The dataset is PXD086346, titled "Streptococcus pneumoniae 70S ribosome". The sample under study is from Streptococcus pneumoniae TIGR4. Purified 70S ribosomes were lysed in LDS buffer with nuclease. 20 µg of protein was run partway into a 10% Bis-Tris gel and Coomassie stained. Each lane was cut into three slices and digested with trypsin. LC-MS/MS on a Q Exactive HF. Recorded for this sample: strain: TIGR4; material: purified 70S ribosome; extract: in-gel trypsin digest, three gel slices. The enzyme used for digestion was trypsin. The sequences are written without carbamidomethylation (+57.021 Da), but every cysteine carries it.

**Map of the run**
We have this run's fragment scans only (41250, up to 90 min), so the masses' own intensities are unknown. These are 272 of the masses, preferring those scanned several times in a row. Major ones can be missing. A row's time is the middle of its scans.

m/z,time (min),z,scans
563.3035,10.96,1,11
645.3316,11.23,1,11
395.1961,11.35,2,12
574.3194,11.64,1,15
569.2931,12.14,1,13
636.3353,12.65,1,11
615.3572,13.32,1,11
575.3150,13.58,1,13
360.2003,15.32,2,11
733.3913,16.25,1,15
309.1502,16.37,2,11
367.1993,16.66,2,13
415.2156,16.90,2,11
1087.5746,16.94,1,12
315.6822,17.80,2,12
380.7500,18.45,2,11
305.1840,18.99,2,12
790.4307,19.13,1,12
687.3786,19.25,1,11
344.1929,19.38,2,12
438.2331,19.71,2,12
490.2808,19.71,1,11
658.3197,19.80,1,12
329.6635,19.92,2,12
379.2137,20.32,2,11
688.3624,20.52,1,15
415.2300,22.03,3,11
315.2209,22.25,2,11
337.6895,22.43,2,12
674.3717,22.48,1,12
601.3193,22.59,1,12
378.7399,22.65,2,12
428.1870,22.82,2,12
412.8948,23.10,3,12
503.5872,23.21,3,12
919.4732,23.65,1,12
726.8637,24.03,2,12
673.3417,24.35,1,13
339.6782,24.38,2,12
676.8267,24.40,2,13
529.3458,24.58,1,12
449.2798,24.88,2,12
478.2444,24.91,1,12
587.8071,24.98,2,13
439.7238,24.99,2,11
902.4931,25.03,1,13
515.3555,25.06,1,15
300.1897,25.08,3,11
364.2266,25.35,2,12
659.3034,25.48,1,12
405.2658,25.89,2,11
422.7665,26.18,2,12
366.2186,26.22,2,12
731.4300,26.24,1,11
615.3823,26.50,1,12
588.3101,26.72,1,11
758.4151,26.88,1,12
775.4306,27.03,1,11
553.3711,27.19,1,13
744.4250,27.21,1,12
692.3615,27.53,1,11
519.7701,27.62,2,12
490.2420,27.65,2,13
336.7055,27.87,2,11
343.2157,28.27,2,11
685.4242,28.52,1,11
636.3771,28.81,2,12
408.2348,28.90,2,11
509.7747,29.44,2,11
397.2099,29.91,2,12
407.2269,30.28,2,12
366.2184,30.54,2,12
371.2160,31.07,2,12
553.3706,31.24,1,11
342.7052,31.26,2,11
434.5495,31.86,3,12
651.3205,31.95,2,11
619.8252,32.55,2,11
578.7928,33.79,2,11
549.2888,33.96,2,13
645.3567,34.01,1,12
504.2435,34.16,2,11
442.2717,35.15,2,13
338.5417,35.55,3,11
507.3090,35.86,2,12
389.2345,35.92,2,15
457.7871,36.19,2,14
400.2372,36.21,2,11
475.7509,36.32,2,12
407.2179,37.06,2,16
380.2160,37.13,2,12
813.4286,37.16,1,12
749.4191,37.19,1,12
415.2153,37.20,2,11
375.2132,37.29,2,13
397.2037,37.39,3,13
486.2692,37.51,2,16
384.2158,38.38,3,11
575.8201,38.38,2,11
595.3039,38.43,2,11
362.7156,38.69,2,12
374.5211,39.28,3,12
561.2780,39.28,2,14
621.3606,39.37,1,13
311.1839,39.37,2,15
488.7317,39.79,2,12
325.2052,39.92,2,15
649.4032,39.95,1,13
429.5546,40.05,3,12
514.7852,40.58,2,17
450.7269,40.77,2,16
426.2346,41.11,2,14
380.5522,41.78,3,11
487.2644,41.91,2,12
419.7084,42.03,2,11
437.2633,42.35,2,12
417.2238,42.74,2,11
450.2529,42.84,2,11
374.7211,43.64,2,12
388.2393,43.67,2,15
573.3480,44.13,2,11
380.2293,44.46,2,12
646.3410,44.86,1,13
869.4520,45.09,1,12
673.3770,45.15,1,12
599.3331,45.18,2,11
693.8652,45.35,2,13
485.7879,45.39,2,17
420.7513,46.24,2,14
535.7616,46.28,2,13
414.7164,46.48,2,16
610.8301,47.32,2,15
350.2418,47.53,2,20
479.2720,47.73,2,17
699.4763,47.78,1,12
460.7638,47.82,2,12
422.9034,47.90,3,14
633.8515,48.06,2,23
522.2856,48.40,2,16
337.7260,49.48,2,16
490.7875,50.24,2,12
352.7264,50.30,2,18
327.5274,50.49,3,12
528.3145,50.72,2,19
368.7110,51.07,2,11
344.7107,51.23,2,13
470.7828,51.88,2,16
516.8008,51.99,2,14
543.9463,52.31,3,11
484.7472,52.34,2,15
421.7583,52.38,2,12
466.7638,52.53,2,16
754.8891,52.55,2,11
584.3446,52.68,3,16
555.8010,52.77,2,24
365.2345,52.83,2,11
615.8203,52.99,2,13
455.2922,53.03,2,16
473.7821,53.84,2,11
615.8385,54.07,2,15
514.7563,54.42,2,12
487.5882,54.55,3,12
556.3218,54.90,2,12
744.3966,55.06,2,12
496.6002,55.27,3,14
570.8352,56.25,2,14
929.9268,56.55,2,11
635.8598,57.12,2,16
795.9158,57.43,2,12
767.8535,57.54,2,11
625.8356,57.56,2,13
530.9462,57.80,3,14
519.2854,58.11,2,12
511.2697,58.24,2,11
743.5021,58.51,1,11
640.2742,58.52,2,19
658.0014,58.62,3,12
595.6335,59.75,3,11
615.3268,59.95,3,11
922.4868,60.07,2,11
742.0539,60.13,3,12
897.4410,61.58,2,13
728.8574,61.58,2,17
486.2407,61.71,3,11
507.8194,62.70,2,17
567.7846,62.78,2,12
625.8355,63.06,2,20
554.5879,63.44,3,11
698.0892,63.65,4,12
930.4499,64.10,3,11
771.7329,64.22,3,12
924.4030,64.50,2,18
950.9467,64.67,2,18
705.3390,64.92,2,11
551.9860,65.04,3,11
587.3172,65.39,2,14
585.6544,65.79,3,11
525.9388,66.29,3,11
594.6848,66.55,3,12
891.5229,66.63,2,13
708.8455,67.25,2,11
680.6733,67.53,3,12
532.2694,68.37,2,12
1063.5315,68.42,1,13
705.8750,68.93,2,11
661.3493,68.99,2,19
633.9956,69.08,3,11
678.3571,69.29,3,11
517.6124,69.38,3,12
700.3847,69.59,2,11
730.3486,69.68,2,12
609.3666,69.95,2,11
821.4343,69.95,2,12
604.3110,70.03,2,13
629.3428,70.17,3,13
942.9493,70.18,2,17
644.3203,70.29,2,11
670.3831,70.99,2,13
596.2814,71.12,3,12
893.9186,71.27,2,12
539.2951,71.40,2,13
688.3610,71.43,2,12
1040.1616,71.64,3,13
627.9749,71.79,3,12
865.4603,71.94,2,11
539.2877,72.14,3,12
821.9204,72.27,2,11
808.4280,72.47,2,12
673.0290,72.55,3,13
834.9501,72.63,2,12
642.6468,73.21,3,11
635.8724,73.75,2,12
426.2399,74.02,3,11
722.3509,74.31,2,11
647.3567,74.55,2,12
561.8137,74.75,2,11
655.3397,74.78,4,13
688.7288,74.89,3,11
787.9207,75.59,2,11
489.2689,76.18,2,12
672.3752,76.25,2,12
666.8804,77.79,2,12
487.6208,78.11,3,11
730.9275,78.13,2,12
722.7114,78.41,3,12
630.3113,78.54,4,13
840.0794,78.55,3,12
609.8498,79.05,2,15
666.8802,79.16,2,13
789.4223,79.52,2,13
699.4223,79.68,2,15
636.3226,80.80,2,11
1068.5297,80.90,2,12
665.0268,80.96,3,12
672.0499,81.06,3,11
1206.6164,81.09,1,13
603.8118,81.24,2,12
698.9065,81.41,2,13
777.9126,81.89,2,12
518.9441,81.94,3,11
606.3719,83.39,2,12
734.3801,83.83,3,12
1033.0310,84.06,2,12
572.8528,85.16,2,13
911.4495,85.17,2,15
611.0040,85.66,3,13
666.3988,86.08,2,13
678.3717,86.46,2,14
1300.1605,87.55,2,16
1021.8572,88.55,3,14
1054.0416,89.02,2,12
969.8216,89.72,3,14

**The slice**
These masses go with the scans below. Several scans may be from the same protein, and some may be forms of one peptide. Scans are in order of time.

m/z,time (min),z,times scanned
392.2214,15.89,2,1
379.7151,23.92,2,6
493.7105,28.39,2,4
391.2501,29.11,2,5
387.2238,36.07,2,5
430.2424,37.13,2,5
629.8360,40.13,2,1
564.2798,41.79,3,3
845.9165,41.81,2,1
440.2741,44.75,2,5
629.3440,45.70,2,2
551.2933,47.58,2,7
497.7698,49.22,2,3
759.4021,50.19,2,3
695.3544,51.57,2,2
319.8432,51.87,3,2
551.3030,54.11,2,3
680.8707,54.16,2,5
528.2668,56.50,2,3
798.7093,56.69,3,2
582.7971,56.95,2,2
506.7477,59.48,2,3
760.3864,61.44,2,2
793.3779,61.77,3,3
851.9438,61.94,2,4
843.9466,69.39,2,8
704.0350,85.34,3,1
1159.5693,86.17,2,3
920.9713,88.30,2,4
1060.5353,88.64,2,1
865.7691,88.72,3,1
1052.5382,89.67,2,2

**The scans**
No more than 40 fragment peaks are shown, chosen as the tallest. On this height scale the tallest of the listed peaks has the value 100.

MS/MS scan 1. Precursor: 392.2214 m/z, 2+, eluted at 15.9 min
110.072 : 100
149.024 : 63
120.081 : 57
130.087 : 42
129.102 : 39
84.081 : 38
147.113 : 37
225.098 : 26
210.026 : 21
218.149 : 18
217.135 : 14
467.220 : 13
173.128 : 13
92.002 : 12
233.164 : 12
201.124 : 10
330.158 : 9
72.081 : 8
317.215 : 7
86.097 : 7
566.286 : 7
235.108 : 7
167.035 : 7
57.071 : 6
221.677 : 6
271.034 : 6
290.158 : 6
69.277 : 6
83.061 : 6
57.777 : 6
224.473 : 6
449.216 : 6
Annotation: immonium V (72.081), immonium K-NH3 (84.081), immonium L/I (86.097), immonium H (110.072), y1-H2O (129.102), y1-NH3 (130.087), y1 (147.113), y2-NH3 (201.124), y2 (218.149), b2 (225.098), y3 (317.215), b4-H2O (449.216), b4 (467.220), b5 (566.286)
Potential peptides: {"HSIEVAK": "95%"}
Protein: Ribonuclease Y (rny, P67282)

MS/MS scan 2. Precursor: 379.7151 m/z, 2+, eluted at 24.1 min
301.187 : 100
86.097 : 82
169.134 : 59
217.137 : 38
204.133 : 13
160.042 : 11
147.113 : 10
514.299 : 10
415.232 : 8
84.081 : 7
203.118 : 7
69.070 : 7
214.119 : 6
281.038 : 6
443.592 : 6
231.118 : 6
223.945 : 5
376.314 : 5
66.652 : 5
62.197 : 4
Annotation: immonium K-NH3 (84.081), immonium L/I (86.097), y1 (147.113), y2 (204.133), int. VN (214.119), a2 (217.137), int. MV (231.118), y3 (301.187), y4 (415.232), y5 (514.299)
Potential peptides: {"IMVNPGK": "99%"}
Protein: Ribonuclease Y (rny, P67282)

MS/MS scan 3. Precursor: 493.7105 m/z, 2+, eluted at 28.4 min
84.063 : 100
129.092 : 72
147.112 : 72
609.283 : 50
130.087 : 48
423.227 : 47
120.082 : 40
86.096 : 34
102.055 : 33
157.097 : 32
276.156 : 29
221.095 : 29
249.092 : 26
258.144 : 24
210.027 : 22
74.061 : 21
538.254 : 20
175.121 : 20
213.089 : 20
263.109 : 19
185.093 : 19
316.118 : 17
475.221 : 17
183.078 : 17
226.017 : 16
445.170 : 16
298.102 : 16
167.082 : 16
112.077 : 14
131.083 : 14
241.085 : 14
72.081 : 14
Annotation: immonium T (74.061), immonium E (102.055), immonium F (120.082), y1-NH3 (130.087), y1 (147.112), b2-CH4SO (185.093), a2 (221.095), b2 (249.092), y2-H2O (258.144), y2 (276.156), int. EAD-H2O (298.102), int. EAD (316.118), y3 (423.227), y4 (538.254), y5 (609.283)
Potential peptides: {"M(ox)TEADFEK": "99%"}
Protein: 3-oxoacyl-[acyl-carrier-protein] reductase (fabG, A0A0H2UNR2)

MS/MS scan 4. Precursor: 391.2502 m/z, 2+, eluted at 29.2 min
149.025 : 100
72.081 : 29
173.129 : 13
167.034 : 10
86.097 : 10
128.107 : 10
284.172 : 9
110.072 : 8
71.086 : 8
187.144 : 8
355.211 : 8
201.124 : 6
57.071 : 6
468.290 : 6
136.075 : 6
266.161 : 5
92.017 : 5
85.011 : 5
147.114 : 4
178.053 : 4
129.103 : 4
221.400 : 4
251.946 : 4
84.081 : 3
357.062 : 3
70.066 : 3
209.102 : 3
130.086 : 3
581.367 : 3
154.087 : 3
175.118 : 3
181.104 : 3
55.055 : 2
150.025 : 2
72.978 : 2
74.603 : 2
Annotation: immonium V (72.081), immonium K-NH3 (84.081), immonium L/I (86.097), immonium H (110.072), y1-H2O (129.103), y1-NH3 (130.086), y1 (147.114), a2 (173.129), b2 (201.124), y2-H2O (266.161), y2 (284.172), y3 (355.211), y4 (468.290), y5 (581.367)
Potential peptides: {"VTILAHK": "99%"}
Protein: Ribonuclease Y (rny, P67282)

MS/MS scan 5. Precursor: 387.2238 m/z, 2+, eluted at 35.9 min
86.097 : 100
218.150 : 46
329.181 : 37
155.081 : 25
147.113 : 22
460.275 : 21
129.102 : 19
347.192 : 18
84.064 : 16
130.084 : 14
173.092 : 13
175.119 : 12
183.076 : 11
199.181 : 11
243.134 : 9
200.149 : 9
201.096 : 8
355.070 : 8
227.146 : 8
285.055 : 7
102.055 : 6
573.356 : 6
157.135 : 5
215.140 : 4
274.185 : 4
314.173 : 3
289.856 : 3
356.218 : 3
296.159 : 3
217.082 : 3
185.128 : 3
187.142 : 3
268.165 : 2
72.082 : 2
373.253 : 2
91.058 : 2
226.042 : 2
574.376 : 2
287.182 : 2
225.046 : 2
Annotation: immonium L/I (86.097), a1 (102.055), y1-H2O (129.102), y1-NH3 (130.084), y1 (147.113), int. AL-CO (157.135), a2 (173.092), b2-H2O (183.076), int. AL (185.128), int. LE-CO (215.140), y2 (218.150), int. LE (243.134), y5++ (287.182), b3-H2O (296.159), b3 (314.173), y3-H2O (329.181), y3 (347.192), int. LLE (356.218), y4 (460.275), y5 (573.356)
Potential peptides: {"EALLEAK": "85%", "another sequence or form": "15%"}
Protein: Ribonuclease Y (rny, P67282)

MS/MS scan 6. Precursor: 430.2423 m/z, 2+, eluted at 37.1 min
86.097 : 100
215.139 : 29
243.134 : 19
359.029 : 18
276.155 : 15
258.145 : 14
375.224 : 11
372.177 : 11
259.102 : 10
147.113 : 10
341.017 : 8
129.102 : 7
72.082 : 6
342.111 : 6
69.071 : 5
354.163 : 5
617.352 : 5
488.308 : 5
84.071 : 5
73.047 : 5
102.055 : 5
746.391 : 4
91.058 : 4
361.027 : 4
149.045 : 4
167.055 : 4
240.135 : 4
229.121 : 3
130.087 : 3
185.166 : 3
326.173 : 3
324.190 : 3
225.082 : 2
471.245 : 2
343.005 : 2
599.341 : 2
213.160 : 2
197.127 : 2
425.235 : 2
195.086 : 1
Annotation: immonium V (72.082), immonium L/I (86.097), immonium E (102.055), y1-H2O (129.102), y1-NH3 (130.087), y1 (147.113), int. LV-CO (185.166), int. LV (213.160), a2 (215.139), int. VE (229.121), b2 (243.134), y2-H2O (258.145), y2 (276.155), b3-H2O (354.163), b3 (372.177), y3 (375.224), int. EELV (471.245), y4 (488.308), y5-H2O (599.341), y5 (617.352), y6 (746.391)
Potential peptides: {"IEELVEK": "98%"}
Protein: Ribonuclease Y (rny, P67282)

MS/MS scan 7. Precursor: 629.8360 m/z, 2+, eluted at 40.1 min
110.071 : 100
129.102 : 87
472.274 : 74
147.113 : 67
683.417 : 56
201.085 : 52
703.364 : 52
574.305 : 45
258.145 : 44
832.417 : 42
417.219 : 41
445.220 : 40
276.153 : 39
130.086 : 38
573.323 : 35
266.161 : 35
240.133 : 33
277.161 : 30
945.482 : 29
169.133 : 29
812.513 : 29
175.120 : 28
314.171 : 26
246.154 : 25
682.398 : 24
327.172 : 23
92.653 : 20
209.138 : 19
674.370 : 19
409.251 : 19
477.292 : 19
Compared with scan 5, this peptide measures about 485.22 Da heavier. Recurring here: scan 5's b3. Moved by the same mass: scan 5's y2 to 703.364 (y6 here), y3 to 832.417 (y7 here), y4 to 945.482 (y8 here).
Annotation: y1 (175.120), b2 (201.085), y2 (246.154), b3 (314.171), b4-H2O (409.251), y6 (703.364), y7 (832.417), y8 (945.482)
Potential peptides: {"EALLEAKEEAR": "99%"}
Protein: Ribonuclease Y (rny, P67282)

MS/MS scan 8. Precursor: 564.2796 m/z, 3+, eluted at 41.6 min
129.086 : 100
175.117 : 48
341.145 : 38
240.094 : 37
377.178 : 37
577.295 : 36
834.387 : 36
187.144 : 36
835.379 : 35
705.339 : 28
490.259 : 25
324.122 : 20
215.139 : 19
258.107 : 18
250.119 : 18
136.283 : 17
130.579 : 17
Annotation: y1 (175.117), int. TL-CO (187.144), int. TL (215.139), b2-H2O (240.094), b2 (258.107), b3-H2O (341.145), y3 (377.178), y4 (490.259), y5 (577.295), y6 (705.339), y7 (834.387)
Potential peptides: {"EQTLEQKEQSISDR": "99%"}
Protein: Ribonuclease Y (rny, P67282)

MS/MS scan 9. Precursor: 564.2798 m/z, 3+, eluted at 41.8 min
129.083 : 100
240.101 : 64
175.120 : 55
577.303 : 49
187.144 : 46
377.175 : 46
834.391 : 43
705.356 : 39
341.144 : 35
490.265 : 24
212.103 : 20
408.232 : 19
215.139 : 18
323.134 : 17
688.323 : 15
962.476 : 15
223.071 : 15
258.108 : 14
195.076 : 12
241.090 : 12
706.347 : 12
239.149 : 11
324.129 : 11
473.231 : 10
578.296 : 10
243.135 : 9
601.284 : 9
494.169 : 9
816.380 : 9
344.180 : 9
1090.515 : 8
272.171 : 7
Same precursor as scan 8 and at about the same time. Shared peaks include scan 8's b2, y1, y3, y4, y5, y6 and y7.
Annotation: y1 (175.120), int. TL-CO (187.144), int. TL (215.139), b2-H2O (240.101), int. LE (243.135), b2 (258.108), b3-H2O (341.144), y6-H2O++ (344.180), y3 (377.175), y4-NH3 (473.231), y4 (490.265), y5 (577.303), b5 (601.284), y6-NH3 (688.323), y6 (705.356), y7-H2O (816.380), y7 (834.391), y8 (962.476)
Potential peptides: {"EQTLEQKEQSISDR": "99%"}
Protein: Ribonuclease Y (rny, P67282)

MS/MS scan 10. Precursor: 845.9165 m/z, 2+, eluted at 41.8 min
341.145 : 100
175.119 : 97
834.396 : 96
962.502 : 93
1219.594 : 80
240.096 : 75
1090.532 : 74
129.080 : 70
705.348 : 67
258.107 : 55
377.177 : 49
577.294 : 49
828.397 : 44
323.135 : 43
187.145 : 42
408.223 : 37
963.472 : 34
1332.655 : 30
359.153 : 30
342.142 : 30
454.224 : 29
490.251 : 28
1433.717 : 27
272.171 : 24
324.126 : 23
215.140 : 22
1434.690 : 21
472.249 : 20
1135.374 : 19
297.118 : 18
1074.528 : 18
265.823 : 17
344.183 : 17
Same neutral mass as scan 9, in a different charge state and at about the same time. Shared peaks include scan 9's b2, y1, y3, y5, y6 and y7.
Annotation: y1 (175.119), int. TL-CO (187.145), int. TL (215.140), b2-H2O (240.096), b2 (258.107), b3-H2O (341.145), int. TLE (344.183), b3 (359.153), y3 (377.177), b4-H2O (454.224), b4 (472.249), y5 (577.294), y6 (705.348), y7 (834.396), y8 (962.502), y9 (1090.532), y10 (1219.594), y11 (1332.655), y12 (1433.717)
Potential peptides: {"EQTLEQKEQSISDR": "99%"}
Protein: Ribonuclease Y (rny, P67282)

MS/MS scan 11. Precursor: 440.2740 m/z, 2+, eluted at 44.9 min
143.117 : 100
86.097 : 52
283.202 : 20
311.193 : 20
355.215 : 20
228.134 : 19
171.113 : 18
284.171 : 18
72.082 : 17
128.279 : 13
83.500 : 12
Annotation: immonium L/I (86.097), a2 (143.117), b2 (171.113), b3 (228.134), y2 (284.171), y3 (355.215)
Potential peptides: {"GIGLAIAHK": "99%"}
Protein: 3-oxoacyl-[acyl-carrier-protein] reductase (fabG, A0A0H2UNR2)

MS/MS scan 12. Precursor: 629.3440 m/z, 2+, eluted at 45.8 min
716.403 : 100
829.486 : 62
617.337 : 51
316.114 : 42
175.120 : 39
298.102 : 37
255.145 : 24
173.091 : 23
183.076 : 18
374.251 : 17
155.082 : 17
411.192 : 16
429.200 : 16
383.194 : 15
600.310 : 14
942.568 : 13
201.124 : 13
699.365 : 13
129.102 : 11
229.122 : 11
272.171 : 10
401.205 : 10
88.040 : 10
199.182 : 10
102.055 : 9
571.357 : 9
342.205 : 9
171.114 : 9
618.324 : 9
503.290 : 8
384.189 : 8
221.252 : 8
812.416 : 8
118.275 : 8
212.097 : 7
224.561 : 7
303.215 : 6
Annotation: immonium D (88.040), a1 (102.055), a2 (173.091), y1 (175.120), b2-H2O (183.076), b3-H2O (298.102), y2 (303.215), b3 (316.114), int. DLL (342.205), y3 (374.251), a4 (401.205), b4-H2O (411.192), b4 (429.200), y4 (503.290), y5-NH3 (600.310), y5 (617.337), y6-NH3 (699.365), y6 (716.403), y7 (829.486), y8 (942.568)
Potential peptides: {"EADLLVNEAKR": "99%"}
Protein: Ribonuclease Y (rny, P67282)

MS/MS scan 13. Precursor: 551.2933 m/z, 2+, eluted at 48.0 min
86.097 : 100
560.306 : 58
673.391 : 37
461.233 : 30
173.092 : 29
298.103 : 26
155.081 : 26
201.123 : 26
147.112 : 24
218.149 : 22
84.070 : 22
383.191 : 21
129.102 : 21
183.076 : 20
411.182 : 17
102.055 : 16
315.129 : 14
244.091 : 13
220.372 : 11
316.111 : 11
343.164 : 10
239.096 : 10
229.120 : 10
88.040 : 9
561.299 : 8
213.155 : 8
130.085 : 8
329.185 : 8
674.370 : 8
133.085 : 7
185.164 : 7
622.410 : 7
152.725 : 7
Relative to scan 12, the neutral mass is about 156.10 Da lighter. Shared peaks include that scan's b3. Moved by the same mass: that scan's y2 to 147.112 (y1 here), y3 to 218.149 (y2 here), y5 to 461.233 (y4 here), y6 to 560.306 (y5 here), y7 to 673.391 (y6 here).
Annotation: immonium L/I (86.097), immonium D (88.040), a1 (102.055), y1-H2O (129.102), y1-NH3 (130.085), y1 (147.112), a2 (173.092), b2-H2O (183.076), y2-NH3 (201.123), y2 (218.149), int. NE (244.091), b3-H2O (298.103), int. NEA (315.129), b3 (316.111), y3-H2O (329.185), b4-H2O (411.182), y4 (461.233), y5 (560.306), y6 (673.391)
Potential peptides: {"EADLLVNEAK": "99%"}
Protein: Ribonuclease Y (rny, P67282)

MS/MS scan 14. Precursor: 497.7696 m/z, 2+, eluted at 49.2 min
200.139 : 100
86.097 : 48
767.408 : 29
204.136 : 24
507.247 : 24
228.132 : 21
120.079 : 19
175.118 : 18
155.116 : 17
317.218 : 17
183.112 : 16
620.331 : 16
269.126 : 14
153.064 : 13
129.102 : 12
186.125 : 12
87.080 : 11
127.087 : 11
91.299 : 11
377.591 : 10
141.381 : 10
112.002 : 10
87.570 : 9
Annotation: immonium L/I (86.097), immonium F (120.079), y1 (175.118), a2 (200.139), b2 (228.132), y5 (507.247), y6 (620.331), y7 (767.408)
Potential peptides: {"NIFITGSSR": "99%"}
Protein: 3-oxoacyl-[acyl-carrier-protein] reductase (fabG, A0A0H2UNR2)

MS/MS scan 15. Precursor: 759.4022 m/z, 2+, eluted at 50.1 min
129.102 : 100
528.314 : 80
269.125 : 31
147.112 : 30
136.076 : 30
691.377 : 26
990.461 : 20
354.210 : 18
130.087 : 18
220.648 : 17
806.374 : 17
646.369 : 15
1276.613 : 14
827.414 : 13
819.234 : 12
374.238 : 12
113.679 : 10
Annotation: y1-H2O (129.102), y1-NH3 (130.087), immonium Y (136.076), y1 (147.112), int. PGN (269.125), y3 (374.238), y5 (528.314), y6 (691.377), b7 (827.414), y11 (1276.613)
Potential peptides: {"KIENNLDYPGNIK": "90%"}
Protein: Ribonuclease Y (rny, P67282)

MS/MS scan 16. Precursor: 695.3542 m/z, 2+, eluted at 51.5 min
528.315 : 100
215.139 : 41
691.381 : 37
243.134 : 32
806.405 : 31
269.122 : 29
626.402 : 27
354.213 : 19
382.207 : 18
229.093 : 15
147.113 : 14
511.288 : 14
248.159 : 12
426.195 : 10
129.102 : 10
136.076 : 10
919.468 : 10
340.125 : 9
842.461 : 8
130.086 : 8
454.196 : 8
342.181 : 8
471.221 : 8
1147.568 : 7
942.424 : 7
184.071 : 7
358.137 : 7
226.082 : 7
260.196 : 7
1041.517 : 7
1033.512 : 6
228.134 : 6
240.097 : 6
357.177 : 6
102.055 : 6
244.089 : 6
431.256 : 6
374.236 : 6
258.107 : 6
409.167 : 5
Against scan 15, this peptide measures about 128.10 Da lighter. The peaks in common include that scan's y1, y3, y5 and y6.
Annotation: immonium E (102.055), y1-H2O (129.102), y1-NH3 (130.086), immonium Y (136.076), y1 (147.113), a2 (215.139), int. NL (228.134), int. NN (229.093), b2 (243.134), y2 (260.196), int. PGN (269.122), int. ENN-H2O (340.125), b3 (357.177), int. ENN (358.137), y3 (374.236), int. PGNI (382.207), y4 (431.256), b4-NH3 (454.196), b4 (471.221), y5-NH3 (511.288), y5 (528.315), y6 (691.381), y7 (806.405), b8-NH3 (942.424), y9 (1033.512), y10 (1147.568)
Potential peptides: {"IENNLDYPGNIK": "99%"}
Protein: Ribonuclease Y (rny, P67282)

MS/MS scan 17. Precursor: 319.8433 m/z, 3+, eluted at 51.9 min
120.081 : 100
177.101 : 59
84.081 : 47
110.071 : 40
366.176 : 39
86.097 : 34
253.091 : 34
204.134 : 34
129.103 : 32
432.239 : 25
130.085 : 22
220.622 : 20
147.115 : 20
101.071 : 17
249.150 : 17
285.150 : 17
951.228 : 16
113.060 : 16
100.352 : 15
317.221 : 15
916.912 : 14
Annotation: immonium K-NH3 (84.081), immonium L/I (86.097), a2 (101.071), immonium H (110.071), immonium F (120.081), y1-H2O (129.103), y1-NH3 (130.085), y1 (147.115), y2 (204.134), int. HD (253.091), y3 (317.221), int. LHD (366.176), y4 (432.239)
Potential peptides: {"AGFLHDIGK": "99%"}
Protein: Ribonuclease Y (rny, P67282)

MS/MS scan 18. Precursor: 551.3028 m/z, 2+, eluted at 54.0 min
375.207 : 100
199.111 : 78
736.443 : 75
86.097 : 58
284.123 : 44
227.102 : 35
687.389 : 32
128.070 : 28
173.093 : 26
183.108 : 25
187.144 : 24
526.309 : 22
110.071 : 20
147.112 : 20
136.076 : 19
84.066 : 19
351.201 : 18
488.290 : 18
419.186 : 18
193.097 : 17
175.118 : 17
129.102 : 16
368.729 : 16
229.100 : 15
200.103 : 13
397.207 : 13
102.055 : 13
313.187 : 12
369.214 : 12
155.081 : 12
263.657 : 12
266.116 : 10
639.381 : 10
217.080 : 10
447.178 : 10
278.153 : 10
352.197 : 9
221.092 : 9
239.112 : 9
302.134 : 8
Annotation: immonium L/I (86.097), a1 (102.055), y1-H2O (129.102), y1 (147.112), a2 (173.093), y2 (278.153), b3-H2O (284.123), b3 (302.134), int. LAQ (313.187), y3 (375.207), b4-H2O (397.207), y4 (488.290), y6 (687.389)
Potential peptides: {"EATLAQIPMK": "99%"}
Protein: 3-oxoacyl-[acyl-carrier-protein] reductase (fabG, A0A0H2UNR2)

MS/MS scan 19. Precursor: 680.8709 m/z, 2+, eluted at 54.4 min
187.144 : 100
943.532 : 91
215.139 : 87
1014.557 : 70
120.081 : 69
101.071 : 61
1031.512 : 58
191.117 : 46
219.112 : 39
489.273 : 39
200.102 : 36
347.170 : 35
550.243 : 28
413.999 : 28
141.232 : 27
Annotation: immonium Q (101.071), immonium F (120.081), a2 (191.117), int. AQ (200.102), b2 (219.112), b3 (347.170), y4 (489.273), y9 (943.532), y10 (1014.557)
Potential peptides: {"FAQAGANIVLNSR": "90%"}
Protein: 3-oxoacyl-[acyl-carrier-protein] reductase (fabG, A0A0H2UNR2)

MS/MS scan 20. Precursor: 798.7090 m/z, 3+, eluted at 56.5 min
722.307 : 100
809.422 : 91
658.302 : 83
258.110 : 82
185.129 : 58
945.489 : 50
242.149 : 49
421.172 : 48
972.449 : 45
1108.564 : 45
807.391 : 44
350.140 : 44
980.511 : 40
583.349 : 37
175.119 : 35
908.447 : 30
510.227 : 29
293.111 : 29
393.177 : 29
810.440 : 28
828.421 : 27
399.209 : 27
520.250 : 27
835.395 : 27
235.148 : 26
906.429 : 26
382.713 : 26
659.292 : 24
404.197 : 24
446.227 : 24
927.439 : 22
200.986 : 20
Annotation: b2 (185.129), b3 (242.149), int. AGE (258.110), int. AGEY (421.172), y4-CH4SO (446.227), y4 (510.227), y6 (722.307), y7 (835.395), y8-CH4SO (908.447), y8 (972.449), y10-CH4SO (1108.564)
Potential peptides: {"IAGEYVAESTNSTVHLPDDTM(ox)K": "90%"}
Protein: Ribonuclease Y (rny, P67282)

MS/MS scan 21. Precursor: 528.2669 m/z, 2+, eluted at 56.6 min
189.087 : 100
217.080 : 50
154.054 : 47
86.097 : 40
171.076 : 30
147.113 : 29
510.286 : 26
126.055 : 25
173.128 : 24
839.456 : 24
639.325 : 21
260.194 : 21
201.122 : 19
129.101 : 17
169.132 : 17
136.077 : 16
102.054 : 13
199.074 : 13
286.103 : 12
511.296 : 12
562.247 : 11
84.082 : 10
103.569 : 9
Annotation: immonium L/I (86.097), immonium E (102.054), y1-H2O (129.101), immonium Y (136.077), y1 (147.113), int. SL-CO (173.128), a2 (189.087), b2-H2O (199.074), int. SL (201.122), b2 (217.080), y2 (260.194), b3-H2O (286.103), y4 (510.286), y5 (639.325), y7 (839.456)
Potential peptides: {"SESLESYIK": "99%"}
Protein: Ribonuclease Y (rny, P67282)

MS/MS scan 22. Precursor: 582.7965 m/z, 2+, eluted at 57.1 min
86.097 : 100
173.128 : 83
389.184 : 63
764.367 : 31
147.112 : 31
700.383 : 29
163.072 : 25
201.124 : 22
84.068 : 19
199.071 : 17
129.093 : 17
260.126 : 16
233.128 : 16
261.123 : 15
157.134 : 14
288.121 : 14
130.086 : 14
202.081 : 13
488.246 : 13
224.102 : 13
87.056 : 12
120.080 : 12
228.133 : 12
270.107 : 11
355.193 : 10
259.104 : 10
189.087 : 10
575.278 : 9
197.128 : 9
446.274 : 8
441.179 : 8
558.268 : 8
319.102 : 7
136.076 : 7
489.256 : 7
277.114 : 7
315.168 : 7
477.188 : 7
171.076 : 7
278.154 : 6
Annotation: -
Potential peptides: not identified

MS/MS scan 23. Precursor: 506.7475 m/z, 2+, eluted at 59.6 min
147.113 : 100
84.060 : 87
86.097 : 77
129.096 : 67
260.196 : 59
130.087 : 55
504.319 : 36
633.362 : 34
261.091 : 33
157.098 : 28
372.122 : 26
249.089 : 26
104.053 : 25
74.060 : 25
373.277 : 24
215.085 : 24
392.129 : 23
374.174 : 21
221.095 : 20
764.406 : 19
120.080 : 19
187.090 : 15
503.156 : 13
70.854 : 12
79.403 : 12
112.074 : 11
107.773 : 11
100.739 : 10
Annotation: immonium T (74.060), immonium L/I (86.097), immonium M (104.053), y1-NH3 (130.087), y1 (147.113), a2 (221.095), b2 (249.089), y2 (260.196), int. ME (261.091), y3 (373.277), int. EML (374.174), int. MEM (392.129), y4 (504.319), y5 (633.362), y6 (764.406)
Potential peptides: {"M(ox)TMEMLLK": "99%"}
Protein: Ribonuclease Y (rny, P67282)

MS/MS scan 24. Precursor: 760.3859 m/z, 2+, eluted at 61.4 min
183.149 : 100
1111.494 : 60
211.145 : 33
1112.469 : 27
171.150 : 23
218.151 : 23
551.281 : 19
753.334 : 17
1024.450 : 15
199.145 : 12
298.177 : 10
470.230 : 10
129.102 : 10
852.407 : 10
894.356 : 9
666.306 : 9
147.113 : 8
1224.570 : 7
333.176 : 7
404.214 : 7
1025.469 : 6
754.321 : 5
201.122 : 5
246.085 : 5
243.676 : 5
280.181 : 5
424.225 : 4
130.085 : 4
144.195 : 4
Annotation: y1-H2O (129.102), y1-NH3 (130.085), y1 (147.113), a2 (171.150), int. PI-CO (183.149), b2 (199.145), y2-NH3 (201.122), int. PI (211.145), y2 (218.151), int. PIS (298.177), y3 (333.176), y4 (404.214), y5 (551.281), y6 (666.306), y7 (753.334), y8 (852.407), y10 (1024.450), y11 (1111.494), y12 (1224.570)
Potential peptides: {"VVPISGDVSDFADAK": "99%"}
Protein: 3-oxoacyl-[acyl-carrier-protein] reductase (fabG, A0A0H2UNR2)

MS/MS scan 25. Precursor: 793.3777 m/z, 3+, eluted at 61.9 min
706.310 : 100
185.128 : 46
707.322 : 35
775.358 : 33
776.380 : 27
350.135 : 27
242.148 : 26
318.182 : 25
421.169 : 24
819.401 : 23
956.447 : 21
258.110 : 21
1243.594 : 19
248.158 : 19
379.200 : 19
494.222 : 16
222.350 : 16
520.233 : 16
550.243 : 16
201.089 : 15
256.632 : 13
Compared with scan 20, this peptide measures about 15.99 Da lighter. The peaks in common include that scan's b2 and b3. Shifted by that mass: scan 20's y4 to 494.222, y6 to 706.310, y7 to 819.401, y8 to 956.447.
Annotation: b2 (185.128), b3 (242.148), int. AGE (258.110), int. GEY (350.135), y3 (379.200), int. AGEY (421.169), y4 (494.222), y6 (706.310), y7 (819.401), y8 (956.447), y11 (1243.594)
Potential peptides: {"IAGEYVAESTNSTVHLPDDTMK": "90%"}
Protein: Ribonuclease Y (rny, P67282)

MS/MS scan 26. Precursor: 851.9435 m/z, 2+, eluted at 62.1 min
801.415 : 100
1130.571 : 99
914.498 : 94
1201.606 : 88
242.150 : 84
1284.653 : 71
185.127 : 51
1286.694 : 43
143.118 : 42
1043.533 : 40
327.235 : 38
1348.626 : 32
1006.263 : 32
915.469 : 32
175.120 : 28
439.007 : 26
Annotation: y1 (175.120), b2 (185.127), b3 (242.150), y8 (801.415), y9 (914.498), y10 (1043.533), y11 (1130.571), y12 (1201.606)
Potential peptides: {"LAGIM(ox)ASELGENAALAR": "99%"}
Protein: Ribonuclease Y (rny, P67282)

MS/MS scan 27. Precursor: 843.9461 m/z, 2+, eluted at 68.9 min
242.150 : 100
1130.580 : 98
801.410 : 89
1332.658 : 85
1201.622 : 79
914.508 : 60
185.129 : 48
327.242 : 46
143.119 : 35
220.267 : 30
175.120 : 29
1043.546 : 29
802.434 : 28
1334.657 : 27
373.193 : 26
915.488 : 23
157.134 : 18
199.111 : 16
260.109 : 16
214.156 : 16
Compared with scan 26, this peptide measures about 15.99 Da lighter. Recurring here: scan 26's b2, b3, y1, y8, y9, y10, y11 and y12.
Annotation: a2 (157.134), y1 (175.120), b2 (185.129), a3 (214.156), b3 (242.150), int. AGIM (373.193), y8 (801.410), y9 (914.508), y10 (1043.546), y11 (1130.580), y12 (1201.622), y13 (1332.658)
Potential peptides: {"LAGIMASELGENAALAR": "99%"}
Protein: Ribonuclease Y (rny, P67282)

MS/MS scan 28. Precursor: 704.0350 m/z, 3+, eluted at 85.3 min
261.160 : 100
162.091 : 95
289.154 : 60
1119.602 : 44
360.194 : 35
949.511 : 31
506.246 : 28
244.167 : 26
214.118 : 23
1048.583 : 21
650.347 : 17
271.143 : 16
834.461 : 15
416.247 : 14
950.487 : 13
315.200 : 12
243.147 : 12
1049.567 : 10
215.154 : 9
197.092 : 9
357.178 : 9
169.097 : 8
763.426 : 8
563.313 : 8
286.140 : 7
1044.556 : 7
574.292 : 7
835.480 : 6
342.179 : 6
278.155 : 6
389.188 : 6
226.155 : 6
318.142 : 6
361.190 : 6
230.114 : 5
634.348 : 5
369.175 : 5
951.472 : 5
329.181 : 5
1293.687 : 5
Annotation: b2-NH3 (197.092), b2 (214.118), y2 (278.155), y4 (506.246), y5 (634.348), y9-NH3 (1044.556), y11 (1293.687)
Potential peptides: {"VNLTGAFNMTQSVLKPMMK": "90%"}
Protein: 3-oxoacyl-[acyl-carrier-protein] reductase (fabG, A0A0H2UNR2)

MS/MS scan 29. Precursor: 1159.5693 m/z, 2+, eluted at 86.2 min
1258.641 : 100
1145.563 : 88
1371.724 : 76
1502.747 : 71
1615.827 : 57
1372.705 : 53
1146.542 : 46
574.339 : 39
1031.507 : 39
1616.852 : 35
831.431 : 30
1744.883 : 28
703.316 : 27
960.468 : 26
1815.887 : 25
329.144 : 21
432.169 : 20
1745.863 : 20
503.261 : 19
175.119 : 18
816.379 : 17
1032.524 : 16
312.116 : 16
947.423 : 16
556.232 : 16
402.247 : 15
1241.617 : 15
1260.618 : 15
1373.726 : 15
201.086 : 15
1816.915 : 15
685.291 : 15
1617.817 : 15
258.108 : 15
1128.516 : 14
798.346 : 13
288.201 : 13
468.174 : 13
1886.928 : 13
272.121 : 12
Annotation: y1 (175.119), int. EA (201.086), int. QE (258.108), y2 (288.201), int. QEA (329.144), y3 (402.247), b4 (432.169), b6-H2O (556.232), y5 (574.339), b7-H2O (685.291), b8 (816.379), y7 (831.431), b9 (947.423), y8 (960.468), y9 (1031.507), y10-NH3 (1128.516), y10 (1145.563), y11-NH3 (1241.617), y11 (1258.641), y12 (1371.724), y13 (1502.747), y14 (1615.827), y15 (1744.883), y17 (1886.928)
Potential peptides: {"SSQEAAELMLLNAEQEATNLR": "99%"}
Protein: Ribonuclease Y (rny, P67282)

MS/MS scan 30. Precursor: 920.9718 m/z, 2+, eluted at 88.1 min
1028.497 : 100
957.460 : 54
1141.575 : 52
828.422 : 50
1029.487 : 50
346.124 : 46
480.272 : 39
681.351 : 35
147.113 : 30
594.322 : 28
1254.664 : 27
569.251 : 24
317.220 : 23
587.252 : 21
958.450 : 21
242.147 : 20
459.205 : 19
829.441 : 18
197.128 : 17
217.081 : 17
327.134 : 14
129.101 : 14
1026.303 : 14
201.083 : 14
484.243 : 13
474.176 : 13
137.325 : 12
Annotation: y1-H2O (129.101), y1 (147.113), int. SE (217.081), b3 (242.147), y3 (317.220), int. SEE (346.124), int. ISEE (459.205), y4 (480.272), b6-H2O (569.251), b6 (587.252), y5 (594.322), y6 (681.351), y7 (828.422), y8 (957.460), y9 (1028.497), y10 (1141.575), y11 (1254.664)
Potential peptides: {"GAISEELLAEFSNYGIK": "99%"}
Protein: 3-oxoacyl-[acyl-carrier-protein] reductase (fabG, A0A0H2UNR2)

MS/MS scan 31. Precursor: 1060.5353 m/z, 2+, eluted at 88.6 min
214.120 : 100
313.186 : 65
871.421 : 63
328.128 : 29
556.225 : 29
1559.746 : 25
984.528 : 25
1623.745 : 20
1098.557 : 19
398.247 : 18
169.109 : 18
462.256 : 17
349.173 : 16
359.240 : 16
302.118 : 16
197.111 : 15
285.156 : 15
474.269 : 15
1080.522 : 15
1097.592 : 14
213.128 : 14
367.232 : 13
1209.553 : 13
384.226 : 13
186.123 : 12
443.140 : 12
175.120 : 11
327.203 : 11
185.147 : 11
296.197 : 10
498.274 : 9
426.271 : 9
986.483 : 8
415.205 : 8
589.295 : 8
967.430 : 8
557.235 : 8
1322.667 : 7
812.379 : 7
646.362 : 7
Annotation: a2 (186.123), b2 (214.120), int. PGM(ox) (302.118), b3 (313.186), int. NVI (327.203), y3 (349.173), b4 (426.271), y4 (462.256), y15++ (812.379), y10 (1080.522), y11 (1209.553), y12 (1322.667), y15 (1623.745)
Potential peptides: {"VNVIAPGM(ox)IESDMTAILSDK": "90%"}
Protein: 3-oxoacyl-[acyl-carrier-protein] reductase (fabG, A0A0H2UNR2)
Looks chimeric with: LGIPVVAMVDTNTDPDDIDVIIPANDDAIR/3 at m/z 1059.87, with y1 (175.120), y3 (359.240), y4 (474.269), y5 (589.295), y8 (871.421), y10 (1097.592)

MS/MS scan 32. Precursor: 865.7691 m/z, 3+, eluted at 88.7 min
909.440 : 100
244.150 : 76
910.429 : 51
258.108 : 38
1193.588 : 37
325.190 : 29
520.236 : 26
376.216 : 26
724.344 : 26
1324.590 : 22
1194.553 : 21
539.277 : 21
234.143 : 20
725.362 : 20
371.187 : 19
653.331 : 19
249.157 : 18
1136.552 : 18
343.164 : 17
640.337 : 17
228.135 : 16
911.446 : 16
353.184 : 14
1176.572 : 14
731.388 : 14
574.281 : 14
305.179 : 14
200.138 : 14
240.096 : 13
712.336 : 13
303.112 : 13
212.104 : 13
Annotation: int. IN-CO (200.138), int. IN (228.135), y2 (234.143), b3-H2O (240.096), b3 (258.108), int. MGN (303.112), y3 (305.179), b4-H2O (353.184), b4 (371.187), y4 (376.216), y5 (539.277), y6 (653.331), b7-NH3 (712.336), y7 (724.344), y9 (909.440), y11 (1136.552), y12-NH3 (1176.572), y12 (1193.588)
Potential peptides: {"EGAIINMSSVVGLMGNIGQANYAASK": "90%"}
Protein: 3-oxoacyl-[acyl-carrier-protein] reductase (fabG, A0A0H2UNR2)

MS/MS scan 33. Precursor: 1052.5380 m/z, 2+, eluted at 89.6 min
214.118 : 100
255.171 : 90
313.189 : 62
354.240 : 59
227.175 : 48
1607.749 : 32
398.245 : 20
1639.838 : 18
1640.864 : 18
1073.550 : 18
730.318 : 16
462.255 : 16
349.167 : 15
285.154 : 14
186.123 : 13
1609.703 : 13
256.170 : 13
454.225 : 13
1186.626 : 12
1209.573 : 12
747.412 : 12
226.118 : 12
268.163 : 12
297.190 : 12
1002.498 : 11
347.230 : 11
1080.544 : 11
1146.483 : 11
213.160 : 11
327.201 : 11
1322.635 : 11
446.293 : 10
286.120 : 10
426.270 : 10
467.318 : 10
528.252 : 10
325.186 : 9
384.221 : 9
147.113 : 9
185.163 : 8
Against scan 31, this peptide measures about 15.99 Da lighter. Recurring here: scan 31's b2, b3, b4, y3, y4, y10 and y11. Shifted by that mass: that scan's y15 to 1607.749.
Annotation: y1 (147.113), a2 (186.123), b2 (214.118), int. APG (226.118), int. PGM (286.120), b3 (313.189), int. NVI (327.201), y3 (349.167), b4 (426.270), y4 (462.255), y7 (747.412), y10 (1080.544), y11 (1209.573), y12 (1322.635), y15 (1607.749)
Potential peptides: {"VNVIAPGMIESDMTAILSDK": "99%"}
Protein: 3-oxoacyl-[acyl-carrier-protein] reductase (fabG, A0A0H2UNR2)

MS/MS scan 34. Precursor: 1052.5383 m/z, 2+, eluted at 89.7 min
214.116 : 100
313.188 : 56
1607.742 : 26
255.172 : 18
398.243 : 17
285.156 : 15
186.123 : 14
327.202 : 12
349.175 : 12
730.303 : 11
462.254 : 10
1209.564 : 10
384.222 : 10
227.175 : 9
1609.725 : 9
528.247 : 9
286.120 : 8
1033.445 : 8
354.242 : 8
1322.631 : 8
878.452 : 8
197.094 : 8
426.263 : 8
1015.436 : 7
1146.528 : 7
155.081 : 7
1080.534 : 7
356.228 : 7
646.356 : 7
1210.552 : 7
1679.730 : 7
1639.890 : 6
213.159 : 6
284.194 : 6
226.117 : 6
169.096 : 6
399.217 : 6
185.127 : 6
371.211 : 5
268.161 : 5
The same precursor as scan 33 and at about the same time. The peaks in common include that scan's b3, b4, y3, y4, y10, y11, y12 and y15.
Annotation: int. PG (155.081), int. AP (169.096), int. IA (185.127), a2 (186.123), b2-NH3 (197.094), int. VI (213.159), b2 (214.116), int. APG (226.117), int. IL (227.175), int. VIA (284.194), int. PGM (286.120), b3 (313.188), int. NVI (327.202), y3 (349.175), b4 (426.263), y4 (462.254), int. PGMIE (528.247), y8 (878.452), y10 (1080.534), y11 (1209.564), y12 (1322.631), y15 (1607.742)
Potential peptides: {"VNVIAPGMIESDMTAILSDK": "99%"}
Protein: 3-oxoacyl-[acyl-carrier-protein] reductase (fabG, A0A0H2UNR2)

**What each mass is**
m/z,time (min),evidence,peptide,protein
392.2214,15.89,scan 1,HSIEVAK,rny
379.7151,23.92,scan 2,IMVNPGK,rny
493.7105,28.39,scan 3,M(ox)TEADFEK,fabG
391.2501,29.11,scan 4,VTILAHK,rny
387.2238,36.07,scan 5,EALLEAK,rny
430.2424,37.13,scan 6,IEELVEK,rny
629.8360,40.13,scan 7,EALLEAKEEAR,rny
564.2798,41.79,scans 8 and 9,EQTLEQKEQSISDR,rny
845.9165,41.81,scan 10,EQTLEQKEQSISDR,rny
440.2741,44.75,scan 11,GIGLAIAHK,fabG
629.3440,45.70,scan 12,EADLLVNEAKR,rny
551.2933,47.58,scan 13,EADLLVNEAK,rny
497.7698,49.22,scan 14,NIFITGSSR,fabG
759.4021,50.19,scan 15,KIENNLDYPGNIK,rny
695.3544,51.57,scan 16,IENNLDYPGNIK,rny
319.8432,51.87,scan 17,AGFLHDIGK,rny
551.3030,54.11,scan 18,EATLAQIPMK,fabG
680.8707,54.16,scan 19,FAQAGANIVLNSR,fabG
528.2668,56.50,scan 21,SESLESYIK,rny
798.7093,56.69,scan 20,IAGEYVAESTNSTVHLPDDTM(ox)K,rny
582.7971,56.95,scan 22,no label,-
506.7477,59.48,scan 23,M(ox)TMEMLLK,rny
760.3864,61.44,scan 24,VVPISGDVSDFADAK,fabG
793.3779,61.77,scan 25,IAGEYVAESTNSTVHLPDDTMK,rny
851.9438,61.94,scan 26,LAGIM(ox)ASELGENAALAR,rny
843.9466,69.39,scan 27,LAGIMASELGENAALAR,rny
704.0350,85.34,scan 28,VNLTGAFNMTQSVLKPMMK,fabG
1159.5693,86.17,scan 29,SSQEAAELMLLNAEQEATNLR,rny
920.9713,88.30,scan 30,GAISEELLAEFSNYGIK,fabG
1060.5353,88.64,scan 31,VNVIAPGM(ox)IESDMTAILSDK,fabG
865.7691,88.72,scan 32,EGAIINMSSVVGLMGNIGQANYAASK,fabG
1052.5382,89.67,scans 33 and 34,VNVIAPGMIESDMTAILSDK,fabG

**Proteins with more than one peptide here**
- Scans 1, 2, 4, 5, 6, 7, 8, 9, 10, 12, 13, 15, 16, 17, 20, 21, 23, 25, 26, 27 and 29: 17 peptides of Ribonuclease Y (rny, P67282). These scans cover residues 27-47, 53-63, 71-81, 123-136, 215-236, 282-289, 298-304, 353-376, 378-386, 449-457, 486-492, 498-504 and 508-520 of its 534 residues.
- Scans 3, 11, 14, 18, 19, 24, 28, 30, 31, 32, 33 and 34: 10 peptides of 3-oxoacyl-[acyl-carrier-protein] reductase (fabG, A0A0H2UNR2). These scans cover residues 7-69, 100-107, 111-129, 132-157, 178-197 and 200-209 of its 243 residues.